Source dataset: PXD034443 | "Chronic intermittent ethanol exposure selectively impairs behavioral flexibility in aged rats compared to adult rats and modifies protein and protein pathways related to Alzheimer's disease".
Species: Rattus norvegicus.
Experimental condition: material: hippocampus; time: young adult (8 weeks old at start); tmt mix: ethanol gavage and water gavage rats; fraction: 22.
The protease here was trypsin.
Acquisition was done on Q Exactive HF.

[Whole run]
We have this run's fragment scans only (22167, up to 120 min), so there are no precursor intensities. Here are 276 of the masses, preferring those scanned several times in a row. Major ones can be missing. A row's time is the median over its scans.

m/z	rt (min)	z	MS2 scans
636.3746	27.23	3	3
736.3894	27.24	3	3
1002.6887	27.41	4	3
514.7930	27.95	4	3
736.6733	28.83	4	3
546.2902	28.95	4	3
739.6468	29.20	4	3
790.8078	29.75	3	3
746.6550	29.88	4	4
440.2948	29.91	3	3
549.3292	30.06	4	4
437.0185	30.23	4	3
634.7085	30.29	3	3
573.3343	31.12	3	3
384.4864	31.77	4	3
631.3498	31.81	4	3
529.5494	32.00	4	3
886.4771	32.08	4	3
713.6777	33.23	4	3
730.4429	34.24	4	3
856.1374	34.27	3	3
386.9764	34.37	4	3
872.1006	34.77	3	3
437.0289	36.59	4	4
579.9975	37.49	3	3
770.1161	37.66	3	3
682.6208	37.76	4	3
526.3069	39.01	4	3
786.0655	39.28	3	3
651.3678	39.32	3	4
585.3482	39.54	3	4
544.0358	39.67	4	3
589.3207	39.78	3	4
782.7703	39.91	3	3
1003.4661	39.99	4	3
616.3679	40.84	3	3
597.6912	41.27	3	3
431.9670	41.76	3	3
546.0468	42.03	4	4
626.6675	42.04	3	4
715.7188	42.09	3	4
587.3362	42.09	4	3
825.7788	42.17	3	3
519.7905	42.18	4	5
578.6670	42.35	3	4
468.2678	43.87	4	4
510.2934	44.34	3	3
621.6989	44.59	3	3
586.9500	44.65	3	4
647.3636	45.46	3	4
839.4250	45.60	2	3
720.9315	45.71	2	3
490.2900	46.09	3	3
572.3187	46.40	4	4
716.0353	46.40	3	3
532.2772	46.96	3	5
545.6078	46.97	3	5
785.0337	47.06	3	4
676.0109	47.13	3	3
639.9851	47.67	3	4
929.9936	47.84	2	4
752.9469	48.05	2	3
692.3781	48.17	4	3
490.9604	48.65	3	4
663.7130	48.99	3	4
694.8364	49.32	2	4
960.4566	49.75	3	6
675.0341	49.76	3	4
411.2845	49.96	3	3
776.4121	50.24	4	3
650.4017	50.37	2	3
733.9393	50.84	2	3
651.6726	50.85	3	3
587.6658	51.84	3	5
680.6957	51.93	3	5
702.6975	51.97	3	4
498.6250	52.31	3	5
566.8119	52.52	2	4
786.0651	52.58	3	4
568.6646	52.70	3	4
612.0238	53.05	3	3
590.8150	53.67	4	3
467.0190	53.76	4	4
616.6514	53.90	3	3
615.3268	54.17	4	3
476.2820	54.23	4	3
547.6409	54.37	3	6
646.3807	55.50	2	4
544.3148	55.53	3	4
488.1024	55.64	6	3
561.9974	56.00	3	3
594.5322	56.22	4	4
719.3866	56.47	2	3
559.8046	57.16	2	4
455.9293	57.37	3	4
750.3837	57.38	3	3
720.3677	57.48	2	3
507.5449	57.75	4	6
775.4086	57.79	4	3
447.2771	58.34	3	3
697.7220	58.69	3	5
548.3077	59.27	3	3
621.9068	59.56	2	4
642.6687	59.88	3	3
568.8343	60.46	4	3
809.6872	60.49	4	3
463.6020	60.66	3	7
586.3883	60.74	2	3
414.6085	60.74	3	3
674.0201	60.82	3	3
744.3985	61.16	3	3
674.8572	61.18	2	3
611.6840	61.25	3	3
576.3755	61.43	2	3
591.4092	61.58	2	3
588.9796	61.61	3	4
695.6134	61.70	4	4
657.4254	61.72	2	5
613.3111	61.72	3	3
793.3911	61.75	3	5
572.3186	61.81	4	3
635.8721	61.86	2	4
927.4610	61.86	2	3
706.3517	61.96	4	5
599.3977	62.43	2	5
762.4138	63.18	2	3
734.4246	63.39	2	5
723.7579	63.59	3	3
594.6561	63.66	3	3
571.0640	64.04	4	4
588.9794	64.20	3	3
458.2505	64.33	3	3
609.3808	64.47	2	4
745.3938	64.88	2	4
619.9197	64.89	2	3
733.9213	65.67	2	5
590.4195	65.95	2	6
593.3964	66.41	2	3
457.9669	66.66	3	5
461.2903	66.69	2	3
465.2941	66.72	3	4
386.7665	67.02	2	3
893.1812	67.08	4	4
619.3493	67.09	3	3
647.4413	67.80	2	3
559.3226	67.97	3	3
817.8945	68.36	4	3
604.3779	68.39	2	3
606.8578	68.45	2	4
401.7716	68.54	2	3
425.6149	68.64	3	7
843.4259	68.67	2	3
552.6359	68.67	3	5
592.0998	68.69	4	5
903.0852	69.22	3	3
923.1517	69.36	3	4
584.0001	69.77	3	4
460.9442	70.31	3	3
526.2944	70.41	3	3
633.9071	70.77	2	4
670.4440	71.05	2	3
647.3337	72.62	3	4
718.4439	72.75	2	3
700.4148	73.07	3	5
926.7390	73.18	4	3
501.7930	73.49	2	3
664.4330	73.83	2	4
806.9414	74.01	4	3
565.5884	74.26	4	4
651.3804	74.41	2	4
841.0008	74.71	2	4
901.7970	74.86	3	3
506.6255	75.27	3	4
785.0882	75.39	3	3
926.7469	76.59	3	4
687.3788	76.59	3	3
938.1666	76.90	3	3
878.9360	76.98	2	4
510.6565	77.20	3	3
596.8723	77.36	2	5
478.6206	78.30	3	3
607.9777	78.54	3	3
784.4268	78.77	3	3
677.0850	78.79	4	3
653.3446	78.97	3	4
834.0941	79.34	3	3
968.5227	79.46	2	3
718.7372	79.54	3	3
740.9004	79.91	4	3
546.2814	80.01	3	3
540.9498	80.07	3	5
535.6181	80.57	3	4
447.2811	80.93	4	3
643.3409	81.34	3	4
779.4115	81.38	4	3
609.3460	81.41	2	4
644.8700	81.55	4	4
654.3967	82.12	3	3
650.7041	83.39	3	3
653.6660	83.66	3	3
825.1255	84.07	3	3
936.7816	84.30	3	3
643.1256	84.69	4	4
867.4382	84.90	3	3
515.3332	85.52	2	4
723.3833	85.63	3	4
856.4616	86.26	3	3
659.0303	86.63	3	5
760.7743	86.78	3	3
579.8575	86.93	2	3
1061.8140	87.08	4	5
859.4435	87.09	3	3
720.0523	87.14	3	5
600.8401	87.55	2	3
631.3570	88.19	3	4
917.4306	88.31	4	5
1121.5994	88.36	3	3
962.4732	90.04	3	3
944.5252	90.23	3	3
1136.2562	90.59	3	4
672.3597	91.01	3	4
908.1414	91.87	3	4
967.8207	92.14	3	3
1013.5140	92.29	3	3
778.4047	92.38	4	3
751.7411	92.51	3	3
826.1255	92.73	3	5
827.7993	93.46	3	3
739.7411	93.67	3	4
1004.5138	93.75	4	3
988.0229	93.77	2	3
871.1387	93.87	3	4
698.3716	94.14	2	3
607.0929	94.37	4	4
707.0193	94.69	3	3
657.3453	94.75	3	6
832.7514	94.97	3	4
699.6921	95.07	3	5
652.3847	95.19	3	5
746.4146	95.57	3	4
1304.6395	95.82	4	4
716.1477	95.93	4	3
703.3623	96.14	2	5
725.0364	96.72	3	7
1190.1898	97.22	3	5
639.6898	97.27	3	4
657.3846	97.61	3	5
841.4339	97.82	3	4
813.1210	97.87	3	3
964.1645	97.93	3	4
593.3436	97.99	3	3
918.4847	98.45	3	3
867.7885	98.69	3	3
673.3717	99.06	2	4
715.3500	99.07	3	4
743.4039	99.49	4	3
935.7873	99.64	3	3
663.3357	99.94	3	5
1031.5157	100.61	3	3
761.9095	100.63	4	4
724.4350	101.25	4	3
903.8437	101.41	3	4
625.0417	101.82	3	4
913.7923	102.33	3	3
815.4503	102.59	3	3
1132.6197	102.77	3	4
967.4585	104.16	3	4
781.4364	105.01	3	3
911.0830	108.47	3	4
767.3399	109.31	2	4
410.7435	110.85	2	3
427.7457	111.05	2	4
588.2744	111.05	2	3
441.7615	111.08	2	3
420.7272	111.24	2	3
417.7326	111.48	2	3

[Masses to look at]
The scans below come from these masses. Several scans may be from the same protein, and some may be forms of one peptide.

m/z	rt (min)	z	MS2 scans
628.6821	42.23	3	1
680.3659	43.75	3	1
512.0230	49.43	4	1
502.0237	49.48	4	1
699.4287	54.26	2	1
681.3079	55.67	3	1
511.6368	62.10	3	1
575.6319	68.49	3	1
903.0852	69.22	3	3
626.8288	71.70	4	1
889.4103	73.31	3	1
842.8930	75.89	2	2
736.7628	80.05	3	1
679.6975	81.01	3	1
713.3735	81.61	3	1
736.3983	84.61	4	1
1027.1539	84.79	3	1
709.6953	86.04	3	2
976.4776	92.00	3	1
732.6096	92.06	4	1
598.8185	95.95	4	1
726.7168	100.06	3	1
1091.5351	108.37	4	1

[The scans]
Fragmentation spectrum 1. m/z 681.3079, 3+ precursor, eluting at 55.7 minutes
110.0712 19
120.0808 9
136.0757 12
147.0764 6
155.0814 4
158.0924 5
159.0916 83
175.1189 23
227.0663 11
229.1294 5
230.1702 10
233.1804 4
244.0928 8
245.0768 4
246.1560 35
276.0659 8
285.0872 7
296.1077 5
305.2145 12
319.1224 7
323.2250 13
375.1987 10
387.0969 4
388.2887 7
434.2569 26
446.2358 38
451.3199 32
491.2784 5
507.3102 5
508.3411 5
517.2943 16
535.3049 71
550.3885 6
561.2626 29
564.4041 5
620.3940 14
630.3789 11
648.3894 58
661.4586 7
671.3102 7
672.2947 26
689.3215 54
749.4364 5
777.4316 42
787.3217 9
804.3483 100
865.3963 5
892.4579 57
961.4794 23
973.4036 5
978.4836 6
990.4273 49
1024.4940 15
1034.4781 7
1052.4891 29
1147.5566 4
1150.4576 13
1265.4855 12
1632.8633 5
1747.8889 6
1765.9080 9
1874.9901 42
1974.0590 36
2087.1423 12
ID: [TMTpro]-ETIEDC[Carbamidomethyl]WDQDAEAR (confident, 99%)
Source protein: receptor protein serine/threonine kinase (Bmpr2, F1LQC5)
Fragment assignments:
804.3483: y7+
159.0916: immonium W
535.3049: b2+
648.3894: b3+
892.4579: b5+
689.3215: y6+
990.4273: y8+
777.4316: b4+
446.2358: y4+
246.1560: y2+
1052.4891: b6+
561.2626: y5+
672.2947: y6-NH3+
434.2569: b1+
175.1189: y1+
517.2943: b2-H2O+
1024.4940: a6+
620.3940: a3+
1150.4576: y9+
305.2145: tag ion
1265.4855: y10+
227.0663: internal ED-H2O
630.3789: b3-H2O+
375.1987: y3+
787.3217: y7-NH3+
276.0659: internal DC[Carbamidomethyl]
244.0928: internal DQ
671.3102: y6-H2O+
1034.4781: b6-H2O+
507.3102: a2+
973.4036: y8-NH3+
749.4364: a4+
158.0924: y1-NH3+
229.1294: y2-NH3+
245.0768: internal ED

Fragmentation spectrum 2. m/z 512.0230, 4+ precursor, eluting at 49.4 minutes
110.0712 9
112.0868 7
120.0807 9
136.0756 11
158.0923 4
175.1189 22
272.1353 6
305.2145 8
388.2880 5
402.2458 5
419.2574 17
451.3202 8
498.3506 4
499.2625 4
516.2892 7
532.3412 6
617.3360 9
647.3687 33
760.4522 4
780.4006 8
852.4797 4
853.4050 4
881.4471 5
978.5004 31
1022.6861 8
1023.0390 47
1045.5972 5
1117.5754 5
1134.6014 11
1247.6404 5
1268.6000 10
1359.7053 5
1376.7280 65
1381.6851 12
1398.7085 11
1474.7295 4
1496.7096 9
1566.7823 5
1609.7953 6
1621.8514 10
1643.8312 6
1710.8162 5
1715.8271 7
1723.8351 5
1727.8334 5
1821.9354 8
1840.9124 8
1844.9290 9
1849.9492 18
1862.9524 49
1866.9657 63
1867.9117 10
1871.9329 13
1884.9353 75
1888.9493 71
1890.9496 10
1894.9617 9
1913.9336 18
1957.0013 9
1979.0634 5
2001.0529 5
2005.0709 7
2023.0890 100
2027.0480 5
ID: [TMTpro]-NLDIERPTYTNLNR and a sodium ion in place of a proton (+21.982 Da), position not fixed by the fragments (fairly confident, 90%)
Source protein: Tubulin alpha-1A chain (Tuba1a, P68370) (or a close relative)
Fragment assignments:
1023.0390: p++
647.3687: b3+
978.5004: y8+
175.1189: y1+
419.2574: b1+
1381.6851: y11-NH3+
136.0756: immonium Y
1398.7085: y11+
1134.6014: y9+
1268.6000: y10-NH3+
617.3360: y5+
1496.7096: y12-NH3+
780.4006: y6+
305.2145: tag ion
112.0868: immonium R-NH3
516.2892: y4+
1643.8312: b11+
532.3412: b2+
272.1353: y2-NH3+
1609.7953: y13-NH3+
1117.5754: y9-NH3+
881.4471: y7+
402.2458: y3+
499.2625: y4-NH3+
760.4522: b4+
158.0923: y1-NH3+

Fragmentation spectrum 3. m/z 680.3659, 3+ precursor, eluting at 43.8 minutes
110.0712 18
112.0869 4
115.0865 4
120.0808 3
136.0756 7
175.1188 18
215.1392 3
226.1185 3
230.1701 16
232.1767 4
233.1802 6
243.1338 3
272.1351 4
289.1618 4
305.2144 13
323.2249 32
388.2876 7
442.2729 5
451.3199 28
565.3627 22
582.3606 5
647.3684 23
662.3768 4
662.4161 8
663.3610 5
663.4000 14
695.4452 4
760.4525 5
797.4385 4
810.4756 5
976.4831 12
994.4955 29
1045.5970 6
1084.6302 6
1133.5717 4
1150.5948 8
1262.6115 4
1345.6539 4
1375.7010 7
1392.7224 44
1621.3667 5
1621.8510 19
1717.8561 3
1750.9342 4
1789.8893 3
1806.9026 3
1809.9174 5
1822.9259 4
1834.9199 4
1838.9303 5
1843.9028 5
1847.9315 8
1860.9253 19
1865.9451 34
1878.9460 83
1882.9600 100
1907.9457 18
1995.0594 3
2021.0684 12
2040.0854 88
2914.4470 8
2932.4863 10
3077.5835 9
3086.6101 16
ID: [TMTpro]-NLDIERP[Oxidation]TYTNLNR (doubtful, 35%)
Source protein: Tubulin alpha-1A chain (Tuba1a, P68370) (or a close relative), if the peptide is right
Fragment assignments:
1392.7224: y11+
994.4955: y8+
647.3684: b3+
175.1188: y1+
305.2144: tag ion
976.4831: y8-H2O+
1150.5948: y9+
1847.9315: b13-NH3+
136.0756: immonium Y
1375.7010: y11-NH3+
1045.5970: b6+
760.4525: b4+
1262.6115: y10-NH3+
289.1618: y2+
1133.5717: y9-NH3+
1750.9342: b12+
272.1351: y2-NH3+
112.0869: immonium R-NH3

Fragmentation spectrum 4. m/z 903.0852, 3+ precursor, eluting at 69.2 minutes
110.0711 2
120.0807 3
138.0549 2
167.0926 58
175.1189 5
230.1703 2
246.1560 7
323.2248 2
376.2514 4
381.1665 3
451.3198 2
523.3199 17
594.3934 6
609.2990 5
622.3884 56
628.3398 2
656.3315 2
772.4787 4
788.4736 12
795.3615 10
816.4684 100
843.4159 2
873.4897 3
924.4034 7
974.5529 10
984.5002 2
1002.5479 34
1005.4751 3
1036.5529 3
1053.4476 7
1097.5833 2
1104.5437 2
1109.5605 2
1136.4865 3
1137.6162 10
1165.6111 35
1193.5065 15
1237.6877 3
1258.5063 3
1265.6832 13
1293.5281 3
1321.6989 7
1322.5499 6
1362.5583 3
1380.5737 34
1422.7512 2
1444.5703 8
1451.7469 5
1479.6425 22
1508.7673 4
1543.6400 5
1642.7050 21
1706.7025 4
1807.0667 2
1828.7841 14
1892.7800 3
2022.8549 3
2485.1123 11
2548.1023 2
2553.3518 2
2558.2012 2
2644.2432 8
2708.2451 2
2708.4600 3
ID: [TMTpro]-AFVH[Carbamidomethyl]WYVGEGM[Oxidation]EEGEFSEAR (fairly confident, 90%)
Source protein: Tubulin alpha-1A chain (Tuba1a, P68370) (or a close relative)
Fragment assignments:
816.4684: b4+
622.3884: b3+
1165.6111: b6+
1002.5479: b5+
523.3199: b2+
1193.5065: y11-CH4SO+
788.4736: a4+
795.3615: y7+
1137.6162: a6+
974.5529: a5+
924.4034: y8+
246.1560: y2+
1321.6989: b8+
1053.4476: y9+
1322.5499: y12-CH4SO+
594.3934: a3+
609.2990: y5+
175.1189: y1+
376.2514: b1+
1136.4865: y10-CH4SO+
120.0807: immonium F
381.1665: internal H[Carbamidomethyl]W
110.0711: immonium H

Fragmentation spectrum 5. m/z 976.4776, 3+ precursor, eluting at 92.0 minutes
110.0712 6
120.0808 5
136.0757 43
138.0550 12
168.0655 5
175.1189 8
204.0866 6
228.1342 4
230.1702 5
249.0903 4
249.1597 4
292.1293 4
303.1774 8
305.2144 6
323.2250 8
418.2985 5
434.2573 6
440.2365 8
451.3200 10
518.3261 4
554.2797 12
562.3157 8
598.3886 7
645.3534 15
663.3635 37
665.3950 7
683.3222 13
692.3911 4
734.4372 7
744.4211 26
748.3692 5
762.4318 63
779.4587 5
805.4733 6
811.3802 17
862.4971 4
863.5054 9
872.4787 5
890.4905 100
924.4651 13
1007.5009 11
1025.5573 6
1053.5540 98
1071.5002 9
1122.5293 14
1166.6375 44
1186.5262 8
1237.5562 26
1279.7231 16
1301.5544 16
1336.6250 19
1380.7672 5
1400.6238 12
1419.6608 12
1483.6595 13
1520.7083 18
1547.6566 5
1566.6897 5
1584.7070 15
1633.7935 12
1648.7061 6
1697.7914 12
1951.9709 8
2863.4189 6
ID: [TMTpro]-EQTVQYILTM[Oxidation]VDDM[Oxidation]LQENHQR (confident, 99%)
Source protein: V-type proton ATPase subunit H (Atp6v1h, A0A8I5ZWI2)
Fragment assignments:
890.4905: b5+
1053.5540: b6+
762.4318: b4+
1166.6375: b7+
136.0757: immonium Y
663.3635: b3+
744.4211: b4-H2O+
1237.5562: y10-CH4SO+
1336.6250: y11-CH4SO+
811.3802: y6+
1301.5544: y10+
1279.7231: b8+
645.3534: b3-H2O+
1584.7070: y13-CH4SO+
1122.5293: y9-CH4SO+
1483.6595: y12-CH4SO+
683.3222: y5+
924.4651: y7+
554.2797: y4+
1697.7914: y14-CH4SO+
1400.6238: y11+
1007.5009: y8-CH4SO+
1071.5002: y8+
175.1189: y1+
1186.5262: y9+
562.3157: b2+
303.1774: y2+
440.2365: y3+
734.4372: a4+
1648.7061: y13+
434.2573: b1+
305.2144: tag ion
110.0712: immonium H
1025.5573: a6+
1380.7672: b9+
872.4787: b5-H2O+
1547.6566: y12+
228.1342: internal VQ
292.1293: internal QY
249.0903: internal TM[Oxidation]
862.4971: a5+

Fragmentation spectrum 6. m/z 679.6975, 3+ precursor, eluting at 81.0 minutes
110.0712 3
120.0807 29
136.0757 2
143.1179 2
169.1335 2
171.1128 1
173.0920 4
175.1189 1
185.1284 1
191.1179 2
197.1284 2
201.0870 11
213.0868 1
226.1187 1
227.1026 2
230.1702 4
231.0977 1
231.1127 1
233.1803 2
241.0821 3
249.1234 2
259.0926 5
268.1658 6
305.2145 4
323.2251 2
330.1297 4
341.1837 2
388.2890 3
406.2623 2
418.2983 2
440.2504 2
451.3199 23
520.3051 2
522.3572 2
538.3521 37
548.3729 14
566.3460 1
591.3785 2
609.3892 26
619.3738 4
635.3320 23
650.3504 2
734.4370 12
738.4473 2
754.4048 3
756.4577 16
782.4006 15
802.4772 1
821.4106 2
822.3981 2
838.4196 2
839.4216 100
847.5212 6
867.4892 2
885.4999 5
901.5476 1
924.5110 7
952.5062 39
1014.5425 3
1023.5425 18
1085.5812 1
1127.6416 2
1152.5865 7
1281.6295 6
ID: [TMTpro]-TNDFGLAEEFASK[TMTpro] (confident, 99%)
Source protein: Protein TANC1 (Tanc1, Q6F6B3)
Fragment assignments:
839.4216: b5+
952.5062: b6+
538.3521: y2+
120.0807: immonium F
609.3892: y3+
635.3320: b3+
451.3199: y1+
1023.5425: b7+
756.4577: y4+
782.4006: b4+
201.0870: internal AE
1152.5865: b8+
924.5110: a6+
1281.6295: b9+
259.0926: internal EE
885.4999: y5+
305.2145: tag ion
330.1297: internal AEE
173.0920: internal AE-CO
1014.5425: y6+
241.0821: internal EE-H2O
754.4048: a4+
406.2623: b1+
520.3051: b2+
822.3981: b5-NH3+
591.3785: y3-H2O+
867.4892: y5-H2O+
143.1179: internal GL-CO
738.4473: y4-H2O+
821.4106: b5-H2O+
185.1284: internal LA
231.0977: internal EE-CO
171.1128: internal GL
1085.5812: y7+

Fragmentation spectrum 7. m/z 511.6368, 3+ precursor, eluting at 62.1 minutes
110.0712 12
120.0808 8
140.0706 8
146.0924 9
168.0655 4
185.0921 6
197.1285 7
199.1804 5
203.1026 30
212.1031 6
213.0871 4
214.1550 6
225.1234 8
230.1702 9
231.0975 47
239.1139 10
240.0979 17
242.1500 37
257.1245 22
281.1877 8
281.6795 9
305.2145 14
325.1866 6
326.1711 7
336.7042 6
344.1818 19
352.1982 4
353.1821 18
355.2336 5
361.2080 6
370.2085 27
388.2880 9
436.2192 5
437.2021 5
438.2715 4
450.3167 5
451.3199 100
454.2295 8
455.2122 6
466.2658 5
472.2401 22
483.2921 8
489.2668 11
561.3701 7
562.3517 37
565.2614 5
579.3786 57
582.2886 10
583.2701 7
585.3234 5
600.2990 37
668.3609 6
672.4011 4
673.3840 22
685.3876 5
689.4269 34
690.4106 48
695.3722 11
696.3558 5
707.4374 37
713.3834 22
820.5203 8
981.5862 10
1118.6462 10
ID: TELQQLIQQK[TMTpro] (confident, 99%)
Source protein: Phosphoinositide 3-kinase regulatory subunit 4 (Pik3r4, P0C0R5)
Fragment assignments:
451.3199: y1+
579.3786: y2+
690.4106: y3-NH3+
231.0975: b2+
600.2990: b5+
562.3517: y2-NH3+
707.4374: y3+
242.1500: internal LQ
689.4269: y3-H2O+
203.1026: a2+
370.2085: internal LQQ
257.1245: internal QQ
713.3834: b6+
472.2401: b4+
344.1818: b3+
305.2145: tag ion
695.3722: b6-H2O+
582.2886: b5-H2O+
281.6795: y2-NH3++
483.2921: internal LQQL
454.2295: b4-H2O+
820.5203: y4+
326.1711: b3-H2O+
583.2701: b5-NH3+
561.3701: y2-H2O+
214.1550: internal LQ-CO
455.2122: b4-NH3+
696.3558: b6-NH3+
685.3876: a6+
355.2336: internal QLI
213.0871: b2-H2O+

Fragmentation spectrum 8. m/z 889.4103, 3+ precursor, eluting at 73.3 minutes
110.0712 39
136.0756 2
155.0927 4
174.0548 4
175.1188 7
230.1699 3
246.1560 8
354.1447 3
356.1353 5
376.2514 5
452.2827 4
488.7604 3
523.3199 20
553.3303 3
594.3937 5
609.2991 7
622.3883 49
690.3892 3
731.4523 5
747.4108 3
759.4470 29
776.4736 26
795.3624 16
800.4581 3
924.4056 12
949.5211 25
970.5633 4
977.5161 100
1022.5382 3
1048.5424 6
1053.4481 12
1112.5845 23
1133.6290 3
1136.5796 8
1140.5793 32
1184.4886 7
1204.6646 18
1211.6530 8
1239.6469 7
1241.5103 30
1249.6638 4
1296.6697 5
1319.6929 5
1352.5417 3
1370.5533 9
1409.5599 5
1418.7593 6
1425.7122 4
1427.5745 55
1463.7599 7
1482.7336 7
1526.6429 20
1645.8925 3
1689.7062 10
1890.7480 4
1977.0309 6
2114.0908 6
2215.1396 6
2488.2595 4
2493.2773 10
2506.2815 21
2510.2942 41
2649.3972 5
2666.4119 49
Relative to scan 4, the neutral mass is about 41.02 Da lighter. Shared peaks include scan 4's b2+, b3+, y1+, y2+, y5+, y7+, y8+ and y9+.
ID: [TMTpro]-AFVHW[Dioxidation]YVGEGMEEGEFSEAR (fairly confident, 90%)
Source protein: Tubulin alpha-1A chain (Tuba1a, P68370) (or a close relative)
Fragment assignments:
977.5161: b5+
1427.5745: y13+
622.3883: b3+
110.0712: immonium H
1140.5793: b6+
1241.5103: y11+
759.4470: b4+
949.5211: a5+
1112.5845: a6+
523.3199: b2+
1526.6429: y14+
795.3624: y7+
1053.4481: y9+
924.4056: y8+
1689.7062: y15+
1370.5533: y12+
1211.6530: a7+
246.1560: y2+
1184.4886: y10+
1239.6469: b7+
1482.7336: b10+
609.2991: y5+
175.1188: y1+
1296.6697: b8+
594.3937: a3+
376.2514: b1+
1409.5599: y13-H2O+
731.4523: a4+
356.1353: internal HW[Dioxidation]
1890.7480: y16-NH3+
1425.7122: b9+
1352.5417: y12-H2O+
136.0756: immonium Y

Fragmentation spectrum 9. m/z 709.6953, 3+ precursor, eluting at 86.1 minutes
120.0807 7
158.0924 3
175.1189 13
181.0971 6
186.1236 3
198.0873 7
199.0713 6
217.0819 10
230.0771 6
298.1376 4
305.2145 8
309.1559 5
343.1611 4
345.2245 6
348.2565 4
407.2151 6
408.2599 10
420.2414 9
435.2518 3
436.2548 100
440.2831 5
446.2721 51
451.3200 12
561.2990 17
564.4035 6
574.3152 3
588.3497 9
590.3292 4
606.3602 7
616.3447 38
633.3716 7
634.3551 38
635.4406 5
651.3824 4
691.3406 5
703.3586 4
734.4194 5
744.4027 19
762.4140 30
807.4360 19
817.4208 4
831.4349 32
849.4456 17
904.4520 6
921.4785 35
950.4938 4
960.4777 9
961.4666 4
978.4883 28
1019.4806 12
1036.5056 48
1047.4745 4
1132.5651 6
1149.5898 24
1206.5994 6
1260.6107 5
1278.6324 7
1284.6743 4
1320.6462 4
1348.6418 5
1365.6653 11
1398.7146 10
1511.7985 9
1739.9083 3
ID: [TMTpro]-MPTQSELDNVFDTGLR (confident, 99%)
Source protein: Autophagy-related protein 101 (Atg101, Q6AY69)
Fragment assignments:
436.2548: b1+
446.2721: y4+
1036.5056: y9+
616.3447: b3-H2O+
634.3551: b3+
921.4785: y8+
831.4349: b5-H2O+
762.4140: b4+
978.4883: b6+
1149.5898: y10+
744.4027: b4-H2O+
807.4360: y7+
849.4456: b5+
561.2990: y5+
175.1189: y1+
1019.4806: y9-NH3+
1365.6653: y12+
408.2599: a1+
217.0819: internal SE
960.4777: b6-H2O+
305.2145: tag ion
120.0807: immonium F
606.3602: a3+
1278.6324: y11+
904.4520: y8-NH3+
199.0713: internal SE-H2O
1132.5651: y10-NH3+
345.2245: y3+
1206.5994: b8+
230.0771: internal DN
691.3406: y6-NH3+
1260.6107: y11-H2O+
734.4194: a4+
1348.6418: y12-NH3+
343.1611: internal LDN
961.4666: b6-NH3+
1320.6462: b9+
950.4938: a6+
158.0924: y1-NH3+

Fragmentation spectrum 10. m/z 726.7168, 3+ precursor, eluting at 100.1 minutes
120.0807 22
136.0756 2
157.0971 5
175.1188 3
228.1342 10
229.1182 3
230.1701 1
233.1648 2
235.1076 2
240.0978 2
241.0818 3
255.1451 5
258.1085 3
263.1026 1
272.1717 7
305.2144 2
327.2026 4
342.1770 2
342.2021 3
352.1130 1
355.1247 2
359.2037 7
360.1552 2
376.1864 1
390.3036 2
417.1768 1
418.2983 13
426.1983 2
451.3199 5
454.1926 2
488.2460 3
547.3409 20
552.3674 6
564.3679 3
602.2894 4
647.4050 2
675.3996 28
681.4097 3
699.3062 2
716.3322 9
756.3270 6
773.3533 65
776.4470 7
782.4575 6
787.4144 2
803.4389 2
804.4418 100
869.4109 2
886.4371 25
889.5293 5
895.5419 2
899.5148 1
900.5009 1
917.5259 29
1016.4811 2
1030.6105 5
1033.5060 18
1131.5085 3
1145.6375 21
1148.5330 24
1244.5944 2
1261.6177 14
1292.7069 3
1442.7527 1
ID: [TMTpro]-LEQEILDFIGNNESPR (confident, 99%)
Source protein: R3H domain containing 1 (R3hdm1, F1LNT3)
Fragment assignments:
804.4418: b4+
773.3533: y7+
917.5259: b5+
675.3996: b3+
886.4371: y8+
1148.5330: y10+
120.0807: immonium F
1145.6375: b7+
547.3409: b2+
1033.5060: y9+
1261.6177: y11+
418.2983: b1+
716.3322: y6+
359.2037: y3+
272.1717: y2+
776.4470: a4+
756.3270: y7-NH3+
255.1451: y2-NH3+
889.5293: a5+
1030.6105: b6+
602.2894: y5+
1292.7069: b8+
1131.5085: y10-NH3+
258.1085: internal EQ
175.1188: y1+
342.2021: internal ILD
229.1182: internal LD
488.2460: y4+
235.1076: internal DF-CO
787.4144: b4-NH3+
869.4109: y8-NH3+
305.2144: tag ion
647.4050: a3+
1244.5944: y11-NH3+
699.3062: y6-NH3+
1016.4811: y9-NH3+
240.0978: internal EQ-H2O
342.1770: y3-NH3+
390.3036: a1+
376.1864: internal LDF
263.1026: internal DF
900.5009: b5-NH3+
899.5148: b5-H2O+

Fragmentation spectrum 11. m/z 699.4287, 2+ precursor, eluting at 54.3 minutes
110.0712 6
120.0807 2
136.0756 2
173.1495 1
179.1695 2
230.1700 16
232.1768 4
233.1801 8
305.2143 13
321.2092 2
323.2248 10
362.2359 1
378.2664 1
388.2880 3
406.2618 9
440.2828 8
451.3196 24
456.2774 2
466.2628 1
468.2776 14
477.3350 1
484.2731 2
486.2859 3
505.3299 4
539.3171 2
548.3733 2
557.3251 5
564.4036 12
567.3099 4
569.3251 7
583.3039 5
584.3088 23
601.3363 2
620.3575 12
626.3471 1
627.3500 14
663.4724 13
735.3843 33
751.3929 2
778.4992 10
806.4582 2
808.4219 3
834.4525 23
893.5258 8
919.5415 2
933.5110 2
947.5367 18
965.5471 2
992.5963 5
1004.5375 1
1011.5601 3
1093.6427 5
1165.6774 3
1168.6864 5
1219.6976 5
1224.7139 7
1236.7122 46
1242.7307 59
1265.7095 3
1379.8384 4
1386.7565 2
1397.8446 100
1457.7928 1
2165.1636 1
ID: [TMTpro]-TVDDVIK[TMTpro] (confident, 99%)
Source protein: Similar to CGI-84 protein (Predicted) (Chmp2b, A6K4X0)
Fragment assignments:
1397.8446: p+
735.3843: b4+
451.3196: y1+
834.4525: b5+
947.5367: b6+
663.4724: y3+
305.2143: tag ion
620.3575: b3+
564.4036: y2+
778.4992: y4+
406.2618: b1+
893.5258: y5+
992.5963: y6+
505.3299: b2+
806.4582: a5+
919.5415: a6+
477.3350: a2+
378.2664: a1+

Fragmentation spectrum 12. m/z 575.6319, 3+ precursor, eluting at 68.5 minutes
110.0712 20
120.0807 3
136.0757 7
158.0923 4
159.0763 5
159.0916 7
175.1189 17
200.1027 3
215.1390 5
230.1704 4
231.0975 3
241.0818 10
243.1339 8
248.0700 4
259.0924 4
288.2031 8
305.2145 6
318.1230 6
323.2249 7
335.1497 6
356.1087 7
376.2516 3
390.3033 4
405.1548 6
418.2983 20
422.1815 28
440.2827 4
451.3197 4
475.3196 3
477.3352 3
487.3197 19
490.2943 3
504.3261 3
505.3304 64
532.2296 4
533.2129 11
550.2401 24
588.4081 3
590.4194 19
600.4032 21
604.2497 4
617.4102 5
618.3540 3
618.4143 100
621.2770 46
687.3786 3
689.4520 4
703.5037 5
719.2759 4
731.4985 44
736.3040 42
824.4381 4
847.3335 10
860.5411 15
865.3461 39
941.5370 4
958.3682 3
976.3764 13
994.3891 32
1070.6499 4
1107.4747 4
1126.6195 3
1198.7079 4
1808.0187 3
ID: [TMTpro]-LSLLEEDAQSC[Carbamidomethyl]R (confident, 99%)
Source protein: MMS19 nucleotide excision repair protein (Mms19, M0R6T4)
Fragment assignments:
618.4143: b3+
505.3304: b2+
621.2770: y5+
731.4985: b4+
736.3040: y6+
865.3461: y7+
994.3891: y8+
422.1815: y3+
550.2401: y4+
600.4032: b3-H2O+
418.2983: b1+
487.3197: b2-H2O+
590.4194: a3+
175.1189: y1+
860.5411: b5+
976.3764: y8-H2O+
533.2129: y4-NH3+
847.3335: y7-H2O+
241.0818: internal EE-H2O
243.1339: internal LE
335.1497: y2+
305.2145: tag ion
405.1548: y3-NH3+
318.1230: y2-NH3+
215.1390: internal LE-CO
703.5037: a4+
259.0924: internal EE
390.3033: a1+
248.0700: internal SC[Carbamidomethyl]
1107.4747: y9+
604.2497: y5-NH3+
158.0923: y1-NH3+
719.2759: y6-NH3+
532.2296: y4-H2O+
200.1027: internal AQ
231.0975: internal EE-CO
477.3352: a2+

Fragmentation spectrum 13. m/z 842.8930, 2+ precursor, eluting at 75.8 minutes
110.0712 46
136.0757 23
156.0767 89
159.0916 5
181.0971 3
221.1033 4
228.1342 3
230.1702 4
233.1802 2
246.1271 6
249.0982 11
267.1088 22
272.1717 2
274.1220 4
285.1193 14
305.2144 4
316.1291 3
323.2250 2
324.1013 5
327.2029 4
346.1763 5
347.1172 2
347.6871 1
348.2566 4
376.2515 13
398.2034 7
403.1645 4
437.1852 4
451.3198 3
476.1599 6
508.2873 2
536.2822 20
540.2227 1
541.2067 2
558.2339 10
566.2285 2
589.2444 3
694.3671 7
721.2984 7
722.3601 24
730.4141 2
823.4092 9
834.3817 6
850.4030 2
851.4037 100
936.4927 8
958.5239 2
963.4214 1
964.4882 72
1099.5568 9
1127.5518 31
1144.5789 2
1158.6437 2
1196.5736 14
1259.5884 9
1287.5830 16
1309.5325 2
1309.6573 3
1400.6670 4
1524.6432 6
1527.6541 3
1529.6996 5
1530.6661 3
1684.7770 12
ID: [TMTpro]-AC[Carbamidomethyl]WELYC[Carbamidomethyl]LEH (confident, 99%)
Source protein: Tubulin alpha-1A chain (Tuba1a, P68370) (or a close relative)
Fragment assignments:
851.4037: b4+
156.0767: y1+
964.4882: b5+
110.0712: immonium H
1127.5518: b6+
722.3601: b3+
136.0757: immonium Y
267.1088: y2-H2O+
536.2822: b2+
1287.5830: b7+
285.1193: y2+
376.2515: b1+
1684.7770: p+
558.2339: y4+
823.4092: a4+
1259.5884: a7+
1099.5568: a6+
936.4927: a5+
694.3671: a3+
398.2034: y3+
721.2984: y5+
834.3817: y6+
246.1271: internal C[Carbamidomethyl]L-CO
476.1599: internal C[Carbamidomethyl]WE
159.0916: immonium W
1529.6996: b9+
324.1013: internal YC[Carbamidomethyl]
1400.6670: b8+
305.2144: tag ion
437.1852: internal LYC[Carbamidomethyl]
403.1645: internal C[Carbamidomethyl]LE
274.1220: internal C[Carbamidomethyl]L
348.2566: a1+
589.2444: internal C[Carbamidomethyl]WEL
316.1291: internal WE
508.2873: a2+
566.2285: internal ELYC[Carbamidomethyl]
347.1172: internal C[Carbamidomethyl]W
1309.5325: y9+
540.2227: y4-H2O+
963.4214: y7+

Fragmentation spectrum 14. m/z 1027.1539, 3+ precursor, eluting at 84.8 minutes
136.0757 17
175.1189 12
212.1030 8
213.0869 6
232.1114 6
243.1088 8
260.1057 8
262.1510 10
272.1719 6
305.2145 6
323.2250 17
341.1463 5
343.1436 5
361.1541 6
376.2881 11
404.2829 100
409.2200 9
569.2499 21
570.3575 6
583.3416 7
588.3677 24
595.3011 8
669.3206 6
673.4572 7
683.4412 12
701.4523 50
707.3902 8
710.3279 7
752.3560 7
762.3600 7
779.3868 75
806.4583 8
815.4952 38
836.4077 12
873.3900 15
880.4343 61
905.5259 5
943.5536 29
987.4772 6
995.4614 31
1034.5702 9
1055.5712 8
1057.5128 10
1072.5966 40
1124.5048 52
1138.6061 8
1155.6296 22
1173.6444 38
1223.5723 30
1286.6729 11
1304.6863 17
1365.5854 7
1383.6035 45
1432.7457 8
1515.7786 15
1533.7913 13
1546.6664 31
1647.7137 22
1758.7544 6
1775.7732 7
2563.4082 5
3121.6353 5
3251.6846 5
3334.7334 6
ID: [TMTpro]-VPSINQETMQTYC[Carbamidomethyl]VEDTPIC[Carbamidomethyl]FSR (confident, 99%)
Source protein: Adenomatous polyposis coli protein (Apc, P70478)
Fragment assignments:
404.2829: b1+
779.3868: y6+
880.4343: y7+
1124.5048: y9+
701.4523: b4+
1383.6035: y11+
1072.5966: b7+
1173.6444: b8+
815.4952: b5+
1546.6664: y12+
995.4614: y8+
1223.5723: y10+
943.5536: b6+
588.3677: b3+
1155.6296: b8-H2O+
1647.7137: y13+
569.2499: y4+
1304.6863: b9+
136.0757: immonium Y
1515.7786: b11-H2O+
1533.7913: b11+
175.1189: y1+
683.4412: b4-H2O+
1286.6729: b9-H2O+
376.2881: a1+
262.1510: y2+
409.2200: y3+
260.1057: internal MQ
1432.7457: b10+
1055.5712: b7-NH3+
243.1088: internal NQ
673.4572: a4+
1775.7732: y14+
1365.5854: y11-H2O+
762.3600: y6-NH3+
1758.7544: y14-NH3+
305.2145: tag ion
232.1114: internal MQ-CO
669.3206: internal PSINQE
570.3575: b3-H2O+
361.1541: internal TMQ
343.1436: internal TMQ-H2O

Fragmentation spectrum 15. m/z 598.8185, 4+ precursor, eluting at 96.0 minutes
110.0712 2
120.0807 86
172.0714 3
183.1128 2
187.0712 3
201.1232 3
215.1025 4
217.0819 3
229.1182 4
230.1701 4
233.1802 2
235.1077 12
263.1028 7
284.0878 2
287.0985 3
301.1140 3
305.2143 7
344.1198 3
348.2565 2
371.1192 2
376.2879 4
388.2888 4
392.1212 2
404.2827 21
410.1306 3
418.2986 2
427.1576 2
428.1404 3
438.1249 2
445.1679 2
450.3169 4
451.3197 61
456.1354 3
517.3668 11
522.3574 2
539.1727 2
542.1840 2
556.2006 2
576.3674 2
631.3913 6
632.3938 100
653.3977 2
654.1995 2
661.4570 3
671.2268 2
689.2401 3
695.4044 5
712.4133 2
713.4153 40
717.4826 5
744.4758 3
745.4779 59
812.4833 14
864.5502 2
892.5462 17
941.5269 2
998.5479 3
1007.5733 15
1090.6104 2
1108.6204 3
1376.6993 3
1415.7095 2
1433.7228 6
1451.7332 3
ID: [TMTpro]-VIDIFDTDGNGEVDFK[TMTpro] (confident, 99%)
Source protein: Calcineurin subunit B type 1 (Ppp3r1, P63100)
Fragment assignments:
632.3938: b3+
120.0807: immonium F
451.3197: y1+
745.4779: b4+
713.4153: y3+
404.2827: b1+
892.5462: b5+
1007.5733: b6+
812.4833: y4+
235.1077: internal FD-CO
517.3668: b2+
263.1028: internal FD
305.2143: tag ion
1433.7228: b11-H2O+
717.4826: a4+
695.4044: y3-H2O+
376.2879: a1+
215.1025: internal VD
229.1182: internal ID
217.0819: internal DT
187.0712: internal GE
344.1198: internal DGNG
998.5479: y6+
1108.6204: b7+
201.1232: internal ID-CO
301.1140: internal NGE
1376.6993: b10-H2O+
1451.7332: b11+
287.0985: internal DGN
172.0714: internal GN
864.5502: a5+
941.5269: y5+
1090.6104: b7-H2O+

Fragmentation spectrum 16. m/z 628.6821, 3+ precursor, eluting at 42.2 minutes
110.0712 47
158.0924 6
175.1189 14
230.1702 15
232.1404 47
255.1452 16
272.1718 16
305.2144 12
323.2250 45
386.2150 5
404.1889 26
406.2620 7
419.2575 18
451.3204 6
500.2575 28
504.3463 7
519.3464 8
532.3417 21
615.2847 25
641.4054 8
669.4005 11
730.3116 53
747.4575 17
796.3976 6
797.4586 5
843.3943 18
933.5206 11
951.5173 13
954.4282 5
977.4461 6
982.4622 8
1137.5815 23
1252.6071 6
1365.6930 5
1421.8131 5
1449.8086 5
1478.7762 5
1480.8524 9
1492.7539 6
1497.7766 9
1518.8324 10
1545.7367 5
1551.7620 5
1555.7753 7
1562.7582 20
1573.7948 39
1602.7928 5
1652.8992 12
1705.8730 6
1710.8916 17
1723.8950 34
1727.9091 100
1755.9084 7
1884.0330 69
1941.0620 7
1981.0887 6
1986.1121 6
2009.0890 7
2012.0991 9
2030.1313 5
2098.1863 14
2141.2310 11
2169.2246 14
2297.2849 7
ID: [TMTpro]-TIIN[Deamidated]ADK[TMTpro]DGDGR (confident, 99%)
Source protein: Calcineurin subunit B type 1 (Ppp3r1, P63100)
Fragment assignments:
1884.0330: p+
232.1404: y2+
404.1889: y4+
1137.5815: y8+
747.4575: b4+
175.1189: y1+
951.5173: y6+
1652.8992: b10+
305.2144: tag ion
933.5206: b6+
1480.8524: b8+
519.3464: b2+
406.2620: b1+
158.0924: y1-NH3+
1252.6071: y9+
1478.7762: y11+
1365.6930: y10+

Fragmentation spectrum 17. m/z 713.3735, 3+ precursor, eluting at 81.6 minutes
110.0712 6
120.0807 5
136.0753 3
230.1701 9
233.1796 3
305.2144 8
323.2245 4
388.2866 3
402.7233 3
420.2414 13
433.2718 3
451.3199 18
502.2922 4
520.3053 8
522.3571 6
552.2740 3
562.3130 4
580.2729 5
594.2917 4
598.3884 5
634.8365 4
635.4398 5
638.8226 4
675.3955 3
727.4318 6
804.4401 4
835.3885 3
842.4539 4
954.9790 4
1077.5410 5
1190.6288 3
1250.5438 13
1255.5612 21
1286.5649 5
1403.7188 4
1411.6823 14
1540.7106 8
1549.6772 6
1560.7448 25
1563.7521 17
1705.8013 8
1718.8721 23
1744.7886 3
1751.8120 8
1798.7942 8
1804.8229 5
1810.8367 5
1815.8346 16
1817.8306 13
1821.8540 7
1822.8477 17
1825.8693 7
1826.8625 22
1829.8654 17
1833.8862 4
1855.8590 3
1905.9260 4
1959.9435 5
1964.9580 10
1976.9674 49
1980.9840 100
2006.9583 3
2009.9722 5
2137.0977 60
ID: [TMTpro]-DC[Carbamidomethyl]PTGILNVDEFK[TMTpro] with a sodium ion in place of a proton (+21.982 Da); the site is not settled (fairly confident, 90%)
Source protein: Neuron-specific calcium-binding protein hippocalcin (Hpca, P84076)
Fragment assignments:
1718.8721: y12+
451.3199: y1+
1411.6823: b10+
420.2414: b1+
305.2144: tag ion
727.4318: y3+
598.3884: y2+
580.2729: b2+
120.0807: immonium F
552.2740: a2+
835.3885: b5+
1190.6288: y7+

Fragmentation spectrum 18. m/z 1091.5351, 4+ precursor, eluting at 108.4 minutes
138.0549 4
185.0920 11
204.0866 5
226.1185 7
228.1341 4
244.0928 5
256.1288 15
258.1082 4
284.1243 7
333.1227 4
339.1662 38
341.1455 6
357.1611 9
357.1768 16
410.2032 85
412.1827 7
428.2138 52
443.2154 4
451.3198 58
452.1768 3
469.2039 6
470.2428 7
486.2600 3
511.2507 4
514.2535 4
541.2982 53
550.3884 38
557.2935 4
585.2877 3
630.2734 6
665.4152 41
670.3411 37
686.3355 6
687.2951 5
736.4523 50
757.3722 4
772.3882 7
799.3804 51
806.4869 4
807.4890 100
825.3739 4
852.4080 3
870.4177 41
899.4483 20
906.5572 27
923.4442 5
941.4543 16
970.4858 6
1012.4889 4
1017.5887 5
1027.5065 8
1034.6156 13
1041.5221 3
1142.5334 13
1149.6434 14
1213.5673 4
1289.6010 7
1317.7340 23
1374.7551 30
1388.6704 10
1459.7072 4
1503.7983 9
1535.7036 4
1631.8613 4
ID: [Acetyl]-AAATALEEAAAPM[Oxidation]GALC[Carbamidomethyl]GLVQDFVMGQQEGPADQVAADVK[TMTpro] (tentative, 50%) / [Acetyl]-AAATALEEAAAPMGALC[Carbamidomethyl]GLVQDFVM[Oxidation]GQQEGPADQVAADVK[TMTpro] (tentative, 45%)
The peaks do not settle the modification site.
Source protein: MMS19 nucleotide excision repair protein (Mms19, M0R6T4)
Fragment assignments under the best match:
807.4890: y5+
410.2032: b5-H2O+
451.3198: y1+
541.2982: b6+
428.2138: b5+
799.3804: b8+
736.4523: y4+
665.4152: y3+
870.4177: b9+
550.3884: y2+
339.1662: b4-H2O+
670.3411: b7+
1374.7551: y11+
906.5572: y6+
1317.7340: y10+
941.4543: b10+
357.1768: b4+
256.1288: b3+
1149.6434: y8+
1034.6156: y7+
185.0920: b2+
1503.7983: y12+
226.1185: internal GPA
412.1827: internal QEGP
284.1243: internal EGP
341.1455: internal GPAD
1017.5887: y7-NH3+
923.4442: b10-H2O+
244.0928: internal QD
511.2507: internal PADQV
228.1341: a3+
1012.4889: b11+
443.2154: internal ALEE
258.1082: internal QE
1631.8613: y13+
852.4080: b9-H2O+

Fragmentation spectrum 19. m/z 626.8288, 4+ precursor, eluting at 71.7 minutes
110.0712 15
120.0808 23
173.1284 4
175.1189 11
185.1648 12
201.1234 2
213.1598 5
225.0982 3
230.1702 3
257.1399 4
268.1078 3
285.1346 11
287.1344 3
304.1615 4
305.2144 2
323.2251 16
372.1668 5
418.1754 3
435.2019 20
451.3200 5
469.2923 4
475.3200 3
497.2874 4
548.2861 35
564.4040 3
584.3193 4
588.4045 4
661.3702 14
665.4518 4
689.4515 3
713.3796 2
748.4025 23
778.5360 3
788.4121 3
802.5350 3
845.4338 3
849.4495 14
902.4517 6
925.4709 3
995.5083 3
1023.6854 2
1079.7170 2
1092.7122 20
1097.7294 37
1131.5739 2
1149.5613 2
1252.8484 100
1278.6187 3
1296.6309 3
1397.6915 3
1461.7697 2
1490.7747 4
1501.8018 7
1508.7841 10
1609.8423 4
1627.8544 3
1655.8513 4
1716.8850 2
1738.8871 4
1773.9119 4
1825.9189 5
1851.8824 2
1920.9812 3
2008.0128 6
ID: [TMTpro]-LVFHSFGGGTGSGFTSLLMER (fairly confident, 90%)
Source protein: Tubulin alpha-1A chain (Tuba1a, P68370) (or a close relative)
Fragment assignments:
548.2861: y4+
748.4025: y6+
120.0808: immonium F
435.2019: y3+
110.0712: immonium H
849.4495: y7+
661.3702: y5+
175.1189: y1+
1508.7841: b13+
1825.9189: b16-H2O+
372.1668: internal FHS
1490.7747: b13-H2O+
1655.8513: b14+
1738.8871: b15-H2O+
304.1615: y2+
287.1344: y2-NH3+
1627.8544: a14+
418.1754: y3-NH3+
305.2144: tag ion

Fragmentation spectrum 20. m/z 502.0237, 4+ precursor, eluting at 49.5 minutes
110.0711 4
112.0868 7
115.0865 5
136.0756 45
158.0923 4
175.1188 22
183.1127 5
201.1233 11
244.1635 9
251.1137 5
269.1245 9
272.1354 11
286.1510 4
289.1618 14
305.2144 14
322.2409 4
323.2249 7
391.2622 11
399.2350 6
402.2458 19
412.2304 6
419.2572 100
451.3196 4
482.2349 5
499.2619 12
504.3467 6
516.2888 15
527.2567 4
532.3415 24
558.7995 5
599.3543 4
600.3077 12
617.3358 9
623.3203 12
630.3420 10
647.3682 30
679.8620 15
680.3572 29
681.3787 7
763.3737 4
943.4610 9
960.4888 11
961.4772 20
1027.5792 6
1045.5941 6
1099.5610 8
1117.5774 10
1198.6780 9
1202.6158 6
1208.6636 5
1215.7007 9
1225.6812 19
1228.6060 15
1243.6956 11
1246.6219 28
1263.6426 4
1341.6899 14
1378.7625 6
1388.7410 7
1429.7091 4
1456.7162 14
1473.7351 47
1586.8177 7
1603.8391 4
Compared with scan 2, this peptide measures about 40.00 Da lighter. Shared peaks include scan 2's b1+, b2+, b3+, y1+, y3+, y4+ and y5+. Moved by the same mass: scan 2's b11+ to 1603.8391.
ID: [TMTpro]-NLDIERPT[Dehydrated]YTNLNR (fairly confident, 85%)
Source protein: Tubulin alpha-1A chain (Tuba1a, P68370) (or a close relative)
Fragment assignments:
419.2572: b1+
1473.7351: y12+
136.0756: immonium Y
647.3682: b3+
532.3415: b2+
175.1188: y1+
1225.6812: b8+
402.2458: y3+
1228.6060: y10-NH3+
679.8620: y11++
516.2888: y4+
289.1618: y2+
1341.6899: y11-NH3+
1456.7162: y12-NH3+
305.2144: tag ion
600.3077: y5-NH3+
499.2619: y4-NH3+
623.3203: y10++
391.2622: a1+
272.1354: y2-NH3+
960.4888: y8+
630.3420: b3-NH3+
943.4610: y8-NH3+
617.3358: y5+
1099.5610: y9-NH3+
1586.8177: y13+
112.0868: immonium R-NH3
1388.7410: b9+
399.2350: internal IER
504.3467: a2+
1045.5941: b6+
1027.5792: b6-H2O+
1208.6636: b8-NH3+
558.7995: y9++
158.0923: y1-NH3+
286.1510: internal ER
1603.8391: b11+
763.3737: y6-NH3+

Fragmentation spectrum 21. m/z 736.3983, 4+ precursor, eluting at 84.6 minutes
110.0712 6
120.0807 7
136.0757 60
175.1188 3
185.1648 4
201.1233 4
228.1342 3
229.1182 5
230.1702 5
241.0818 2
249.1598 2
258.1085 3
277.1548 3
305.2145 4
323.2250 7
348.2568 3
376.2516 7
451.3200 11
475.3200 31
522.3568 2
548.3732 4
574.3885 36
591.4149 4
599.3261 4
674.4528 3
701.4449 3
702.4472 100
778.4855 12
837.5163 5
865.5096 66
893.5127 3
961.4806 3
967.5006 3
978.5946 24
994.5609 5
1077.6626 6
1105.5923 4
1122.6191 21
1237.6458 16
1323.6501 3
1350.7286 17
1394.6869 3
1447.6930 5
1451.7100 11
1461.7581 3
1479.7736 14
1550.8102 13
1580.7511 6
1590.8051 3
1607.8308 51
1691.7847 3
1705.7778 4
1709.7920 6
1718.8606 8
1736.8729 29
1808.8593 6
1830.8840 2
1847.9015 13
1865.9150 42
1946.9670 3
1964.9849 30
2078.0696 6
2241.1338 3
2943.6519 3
ID: [TMTpro]-AVVQYLVEEGAEIDQTDK[TMTpro]NGR (confident, 99%)
Source protein: Protein TANC1 (Tanc1, Q6F6B3)
Fragment assignments:
702.4472: b4+
865.5096: b5+
136.0757: immonium Y
1607.8308: y12+
1865.9150: y14+
574.3885: b3+
475.3200: b2+
1964.9849: y15+
1736.8729: y13+
978.5946: b6+
1122.6191: y7+
1350.7286: y9+
1237.6458: y8+
1479.7736: y10+
1550.8102: y11+
1847.9015: y14-H2O+
778.4855: y4+
1718.8606: y13-H2O+
376.2516: b1+
2078.0696: y16+
1077.6626: b7+
837.5163: a5+
994.5609: y6+
229.1182: internal VE
305.2145: tag ion
1105.5923: y7-NH3+
201.1233: internal VE-CO
228.1342: internal VQ
348.2568: a1+
1946.9670: y15-H2O+
893.5127: y5+
2241.1338: y17+
175.1188: y1+
674.4528: a4+
1461.7581: y10-H2O+
277.1548: internal YL
1590.8051: y12-NH3+
258.1085: internal EGA
249.1598: internal YL-CO

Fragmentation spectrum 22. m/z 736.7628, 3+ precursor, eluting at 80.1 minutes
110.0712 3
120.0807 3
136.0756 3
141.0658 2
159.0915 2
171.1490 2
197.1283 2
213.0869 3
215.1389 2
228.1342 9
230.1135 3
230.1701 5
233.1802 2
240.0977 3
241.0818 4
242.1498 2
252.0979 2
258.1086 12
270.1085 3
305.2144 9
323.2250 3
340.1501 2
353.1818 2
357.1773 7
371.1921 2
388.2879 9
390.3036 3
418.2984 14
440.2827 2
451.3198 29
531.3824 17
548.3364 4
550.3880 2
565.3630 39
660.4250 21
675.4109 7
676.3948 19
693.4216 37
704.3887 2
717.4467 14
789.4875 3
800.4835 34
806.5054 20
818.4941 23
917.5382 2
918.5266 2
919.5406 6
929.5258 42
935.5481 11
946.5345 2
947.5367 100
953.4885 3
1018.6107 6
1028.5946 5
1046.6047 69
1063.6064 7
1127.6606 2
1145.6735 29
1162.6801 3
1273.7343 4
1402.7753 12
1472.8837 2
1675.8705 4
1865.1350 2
ID: [TMTpro]-IIEGTEVVQEIQNK[TMTpro] (confident, 99%)
Source protein: Phosphoinositide 3-kinase regulatory subunit 4 (Pik3r4, P0C0R5)
Fragment assignments:
947.5367: b6+
1046.6047: b7+
929.5258: b6-H2O+
565.3630: y2+
693.4216: y3+
800.4835: b5-H2O+
1145.6735: b8+
451.3198: y1+
818.4941: b5+
660.4250: b3+
806.5054: y4+
676.3948: y3-NH3+
531.3824: b2+
717.4467: b4+
418.2984: b1+
258.1086: internal QE
1402.7753: b10+
935.5481: y5+
305.2144: tag ion
228.1342: internal VQ
675.4109: y3-H2O+
357.1773: internal VQE
1063.6064: y6+
919.5406: a6+
1018.6107: a7+
1028.5946: b7-H2O+
1273.7343: b9+
548.3364: y2-NH3+
240.0977: internal QE-H2O
1162.6801: y7+
230.1135: internal QE-CO
390.3036: a1+
242.1498: internal IQ
371.1921: internal QEI
918.5266: y5-NH3+
1127.6606: b8-H2O+
353.1818: internal QEI-H2O
917.5382: y5-H2O+

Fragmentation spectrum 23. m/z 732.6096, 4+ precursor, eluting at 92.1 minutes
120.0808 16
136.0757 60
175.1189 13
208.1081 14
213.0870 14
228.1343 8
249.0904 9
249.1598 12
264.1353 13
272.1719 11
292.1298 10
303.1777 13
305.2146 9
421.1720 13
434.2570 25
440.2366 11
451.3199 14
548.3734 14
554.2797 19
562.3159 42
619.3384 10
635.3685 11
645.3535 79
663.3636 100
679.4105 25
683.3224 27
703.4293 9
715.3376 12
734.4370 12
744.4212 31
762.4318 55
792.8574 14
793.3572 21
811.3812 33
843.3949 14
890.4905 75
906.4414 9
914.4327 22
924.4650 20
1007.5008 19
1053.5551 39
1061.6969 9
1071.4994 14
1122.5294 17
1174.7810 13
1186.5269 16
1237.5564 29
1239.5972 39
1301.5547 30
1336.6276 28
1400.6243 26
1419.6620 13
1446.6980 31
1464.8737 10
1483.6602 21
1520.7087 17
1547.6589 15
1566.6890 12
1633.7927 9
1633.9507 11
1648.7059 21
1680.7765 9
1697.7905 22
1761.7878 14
Same neutral mass as scan 5, in a different charge state and at about the same time. Recurring here: scan 5's y6+, y7+, y8+, y9+, y10+, y11+, y12+ and y13+.
ID: [TMTpro]-EQTVQYILTM[Oxidation]VDDM[Oxidation]LQENHQR (confident, 99%)
Source protein: V-type proton ATPase subunit H (Atp6v1h, A0A8I5ZWI2)
Fragment assignments:
663.3636: b3+
645.3535: b3-H2O+
890.4905: b5+
136.0757: immonium Y
762.4318: b4+
562.3159: b2+
1053.5551: b6+
811.3812: y6+
744.4212: b4-H2O+
1301.5547: y10+
1237.5564: y10-CH4SO+
1336.6276: y11-CH4SO+
683.3224: y5+
1400.6243: y11+
434.2570: b1+
1697.7905: y14-CH4SO+
1483.6602: y12-CH4SO+
1648.7059: y13+
924.4650: y7+
1007.5008: y8-CH4SO+
554.2797: y4+
1122.5294: y9-CH4SO+
1186.5269: y9+
1547.6589: y12+
1071.4994: y8+
1761.7878: y14+
175.1189: y1+
303.1777: y2+
264.1353: internal QY-CO
734.4370: a4+
440.2366: y3+
635.3685: a3+
292.1298: internal QY
249.0904: internal TM[Oxidation]
305.2146: tag ion
228.1343: internal VQ

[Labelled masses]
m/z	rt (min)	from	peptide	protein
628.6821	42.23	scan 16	[TMTpro]-TIIN[Deamidated]ADK[TMTpro]DGDGR	Ppp3r1
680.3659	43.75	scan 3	[TMTpro]-NLDIERP[Oxidation]TYTNLNR (only a guess)	Tuba1a (or a close relative), if the peptide is right
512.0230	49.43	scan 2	[TMTpro]-NLDIERPTYTNLNR with a sodium ion in place of a proton (+21.982 Da); the site is not settled	Tuba1a (or a close relative)
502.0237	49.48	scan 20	[TMTpro]-NLDIERPT[Dehydrated]YTNLNR	Tuba1a (or a close relative)
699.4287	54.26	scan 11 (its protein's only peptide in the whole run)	[TMTpro]-TVDDVIK[TMTpro]	Chmp2b (rests on one peptide)
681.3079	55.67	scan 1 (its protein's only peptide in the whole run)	[TMTpro]-ETIEDC[Carbamidomethyl]WDQDAEAR	Bmpr2 (rests on one peptide)
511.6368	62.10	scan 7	TELQQLIQQK[TMTpro]	Pik3r4
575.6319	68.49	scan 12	[TMTpro]-LSLLEEDAQSC[Carbamidomethyl]R	Mms19
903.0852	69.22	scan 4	[TMTpro]-AFVH[Carbamidomethyl]WYVGEGM[Oxidation]EEGEFSEAR	Tuba1a (or a close relative)
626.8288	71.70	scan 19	[TMTpro]-LVFHSFGGGTGSGFTSLLMER	Tuba1a (or a close relative)
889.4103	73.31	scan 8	[TMTpro]-AFVHW[Dioxidation]YVGEGMEEGEFSEAR	Tuba1a (or a close relative)
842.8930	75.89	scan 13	[TMTpro]-AC[Carbamidomethyl]WELYC[Carbamidomethyl]LEH	Tuba1a (or a close relative)
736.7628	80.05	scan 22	[TMTpro]-IIEGTEVVQEIQNK[TMTpro]	Pik3r4
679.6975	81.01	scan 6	[TMTpro]-TNDFGLAEEFASK[TMTpro]	Tanc1
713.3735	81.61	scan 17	[TMTpro]-DC[Carbamidomethyl]PTGILNVDEFK[TMTpro] + a sodium ion in place of a proton (+21.982 Da) (site open)	Hpca
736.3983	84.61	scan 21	[TMTpro]-AVVQYLVEEGAEIDQTDK[TMTpro]NGR	Tanc1
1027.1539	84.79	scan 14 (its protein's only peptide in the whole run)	[TMTpro]-VPSINQETMQTYC[Carbamidomethyl]VEDTPIC[Carbamidomethyl]FSR	Apc (rests on one peptide)
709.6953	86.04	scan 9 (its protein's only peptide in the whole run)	[TMTpro]-MPTQSELDNVFDTGLR	Atg101 (rests on one peptide)
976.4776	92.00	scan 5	[TMTpro]-EQTVQYILTM[Oxidation]VDDM[Oxidation]LQENHQR	Atp6v1h
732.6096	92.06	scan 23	[TMTpro]-EQTVQYILTM[Oxidation]VDDM[Oxidation]LQENHQR	Atp6v1h
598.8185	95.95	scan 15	[TMTpro]-VIDIFDTDGNGEVDFK[TMTpro]	Ppp3r1
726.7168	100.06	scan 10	[TMTpro]-LEQEILDFIGNNESPR	R3hdm1
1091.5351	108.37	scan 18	[Acetyl]-AAATALEEAAAPM[Oxidation]GALC[Carbamidomethyl]GLVQDFVMGQQEGPADQVAADVK[TMTpro] (site uncertain)	Mms19

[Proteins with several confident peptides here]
- Scans 2, 4, 8, 13, 19 and 20: 4 peptides of Tubulin alpha-1A chain (Tuba1a, P68370). These scans cover residues 19-28, 136-156, 216-229 and 403-422 of its 451 residues. Each could also come from a close relative. Scan 3 may belong here too.
- Scans 6 and 21: 2 peptides of Protein TANC1 (Tanc1, Q6F6B3). These scans cover residues 1182-1202 and 1339-1351 of its 1849 residues.
- Scans 7 and 22: 2 peptides of Phosphoinositide 3-kinase regulatory subunit 4 (Pik3r4, P0C0R5). These scans cover residues 942-951 and 1294-1307 of its 1358 residues.
- Scans 12 and 18: 2 peptides of MMS19 nucleotide excision repair protein (Mms19, M0R6T4). These scans cover residues 2-41 and 493-504 of its 1031 residues.
- Scans 15 and 16: 2 peptides of Calcineurin subunit B type 1 (Ppp3r1, P63100). These scans cover residues 58-73 and 136-147 of its 170 residues.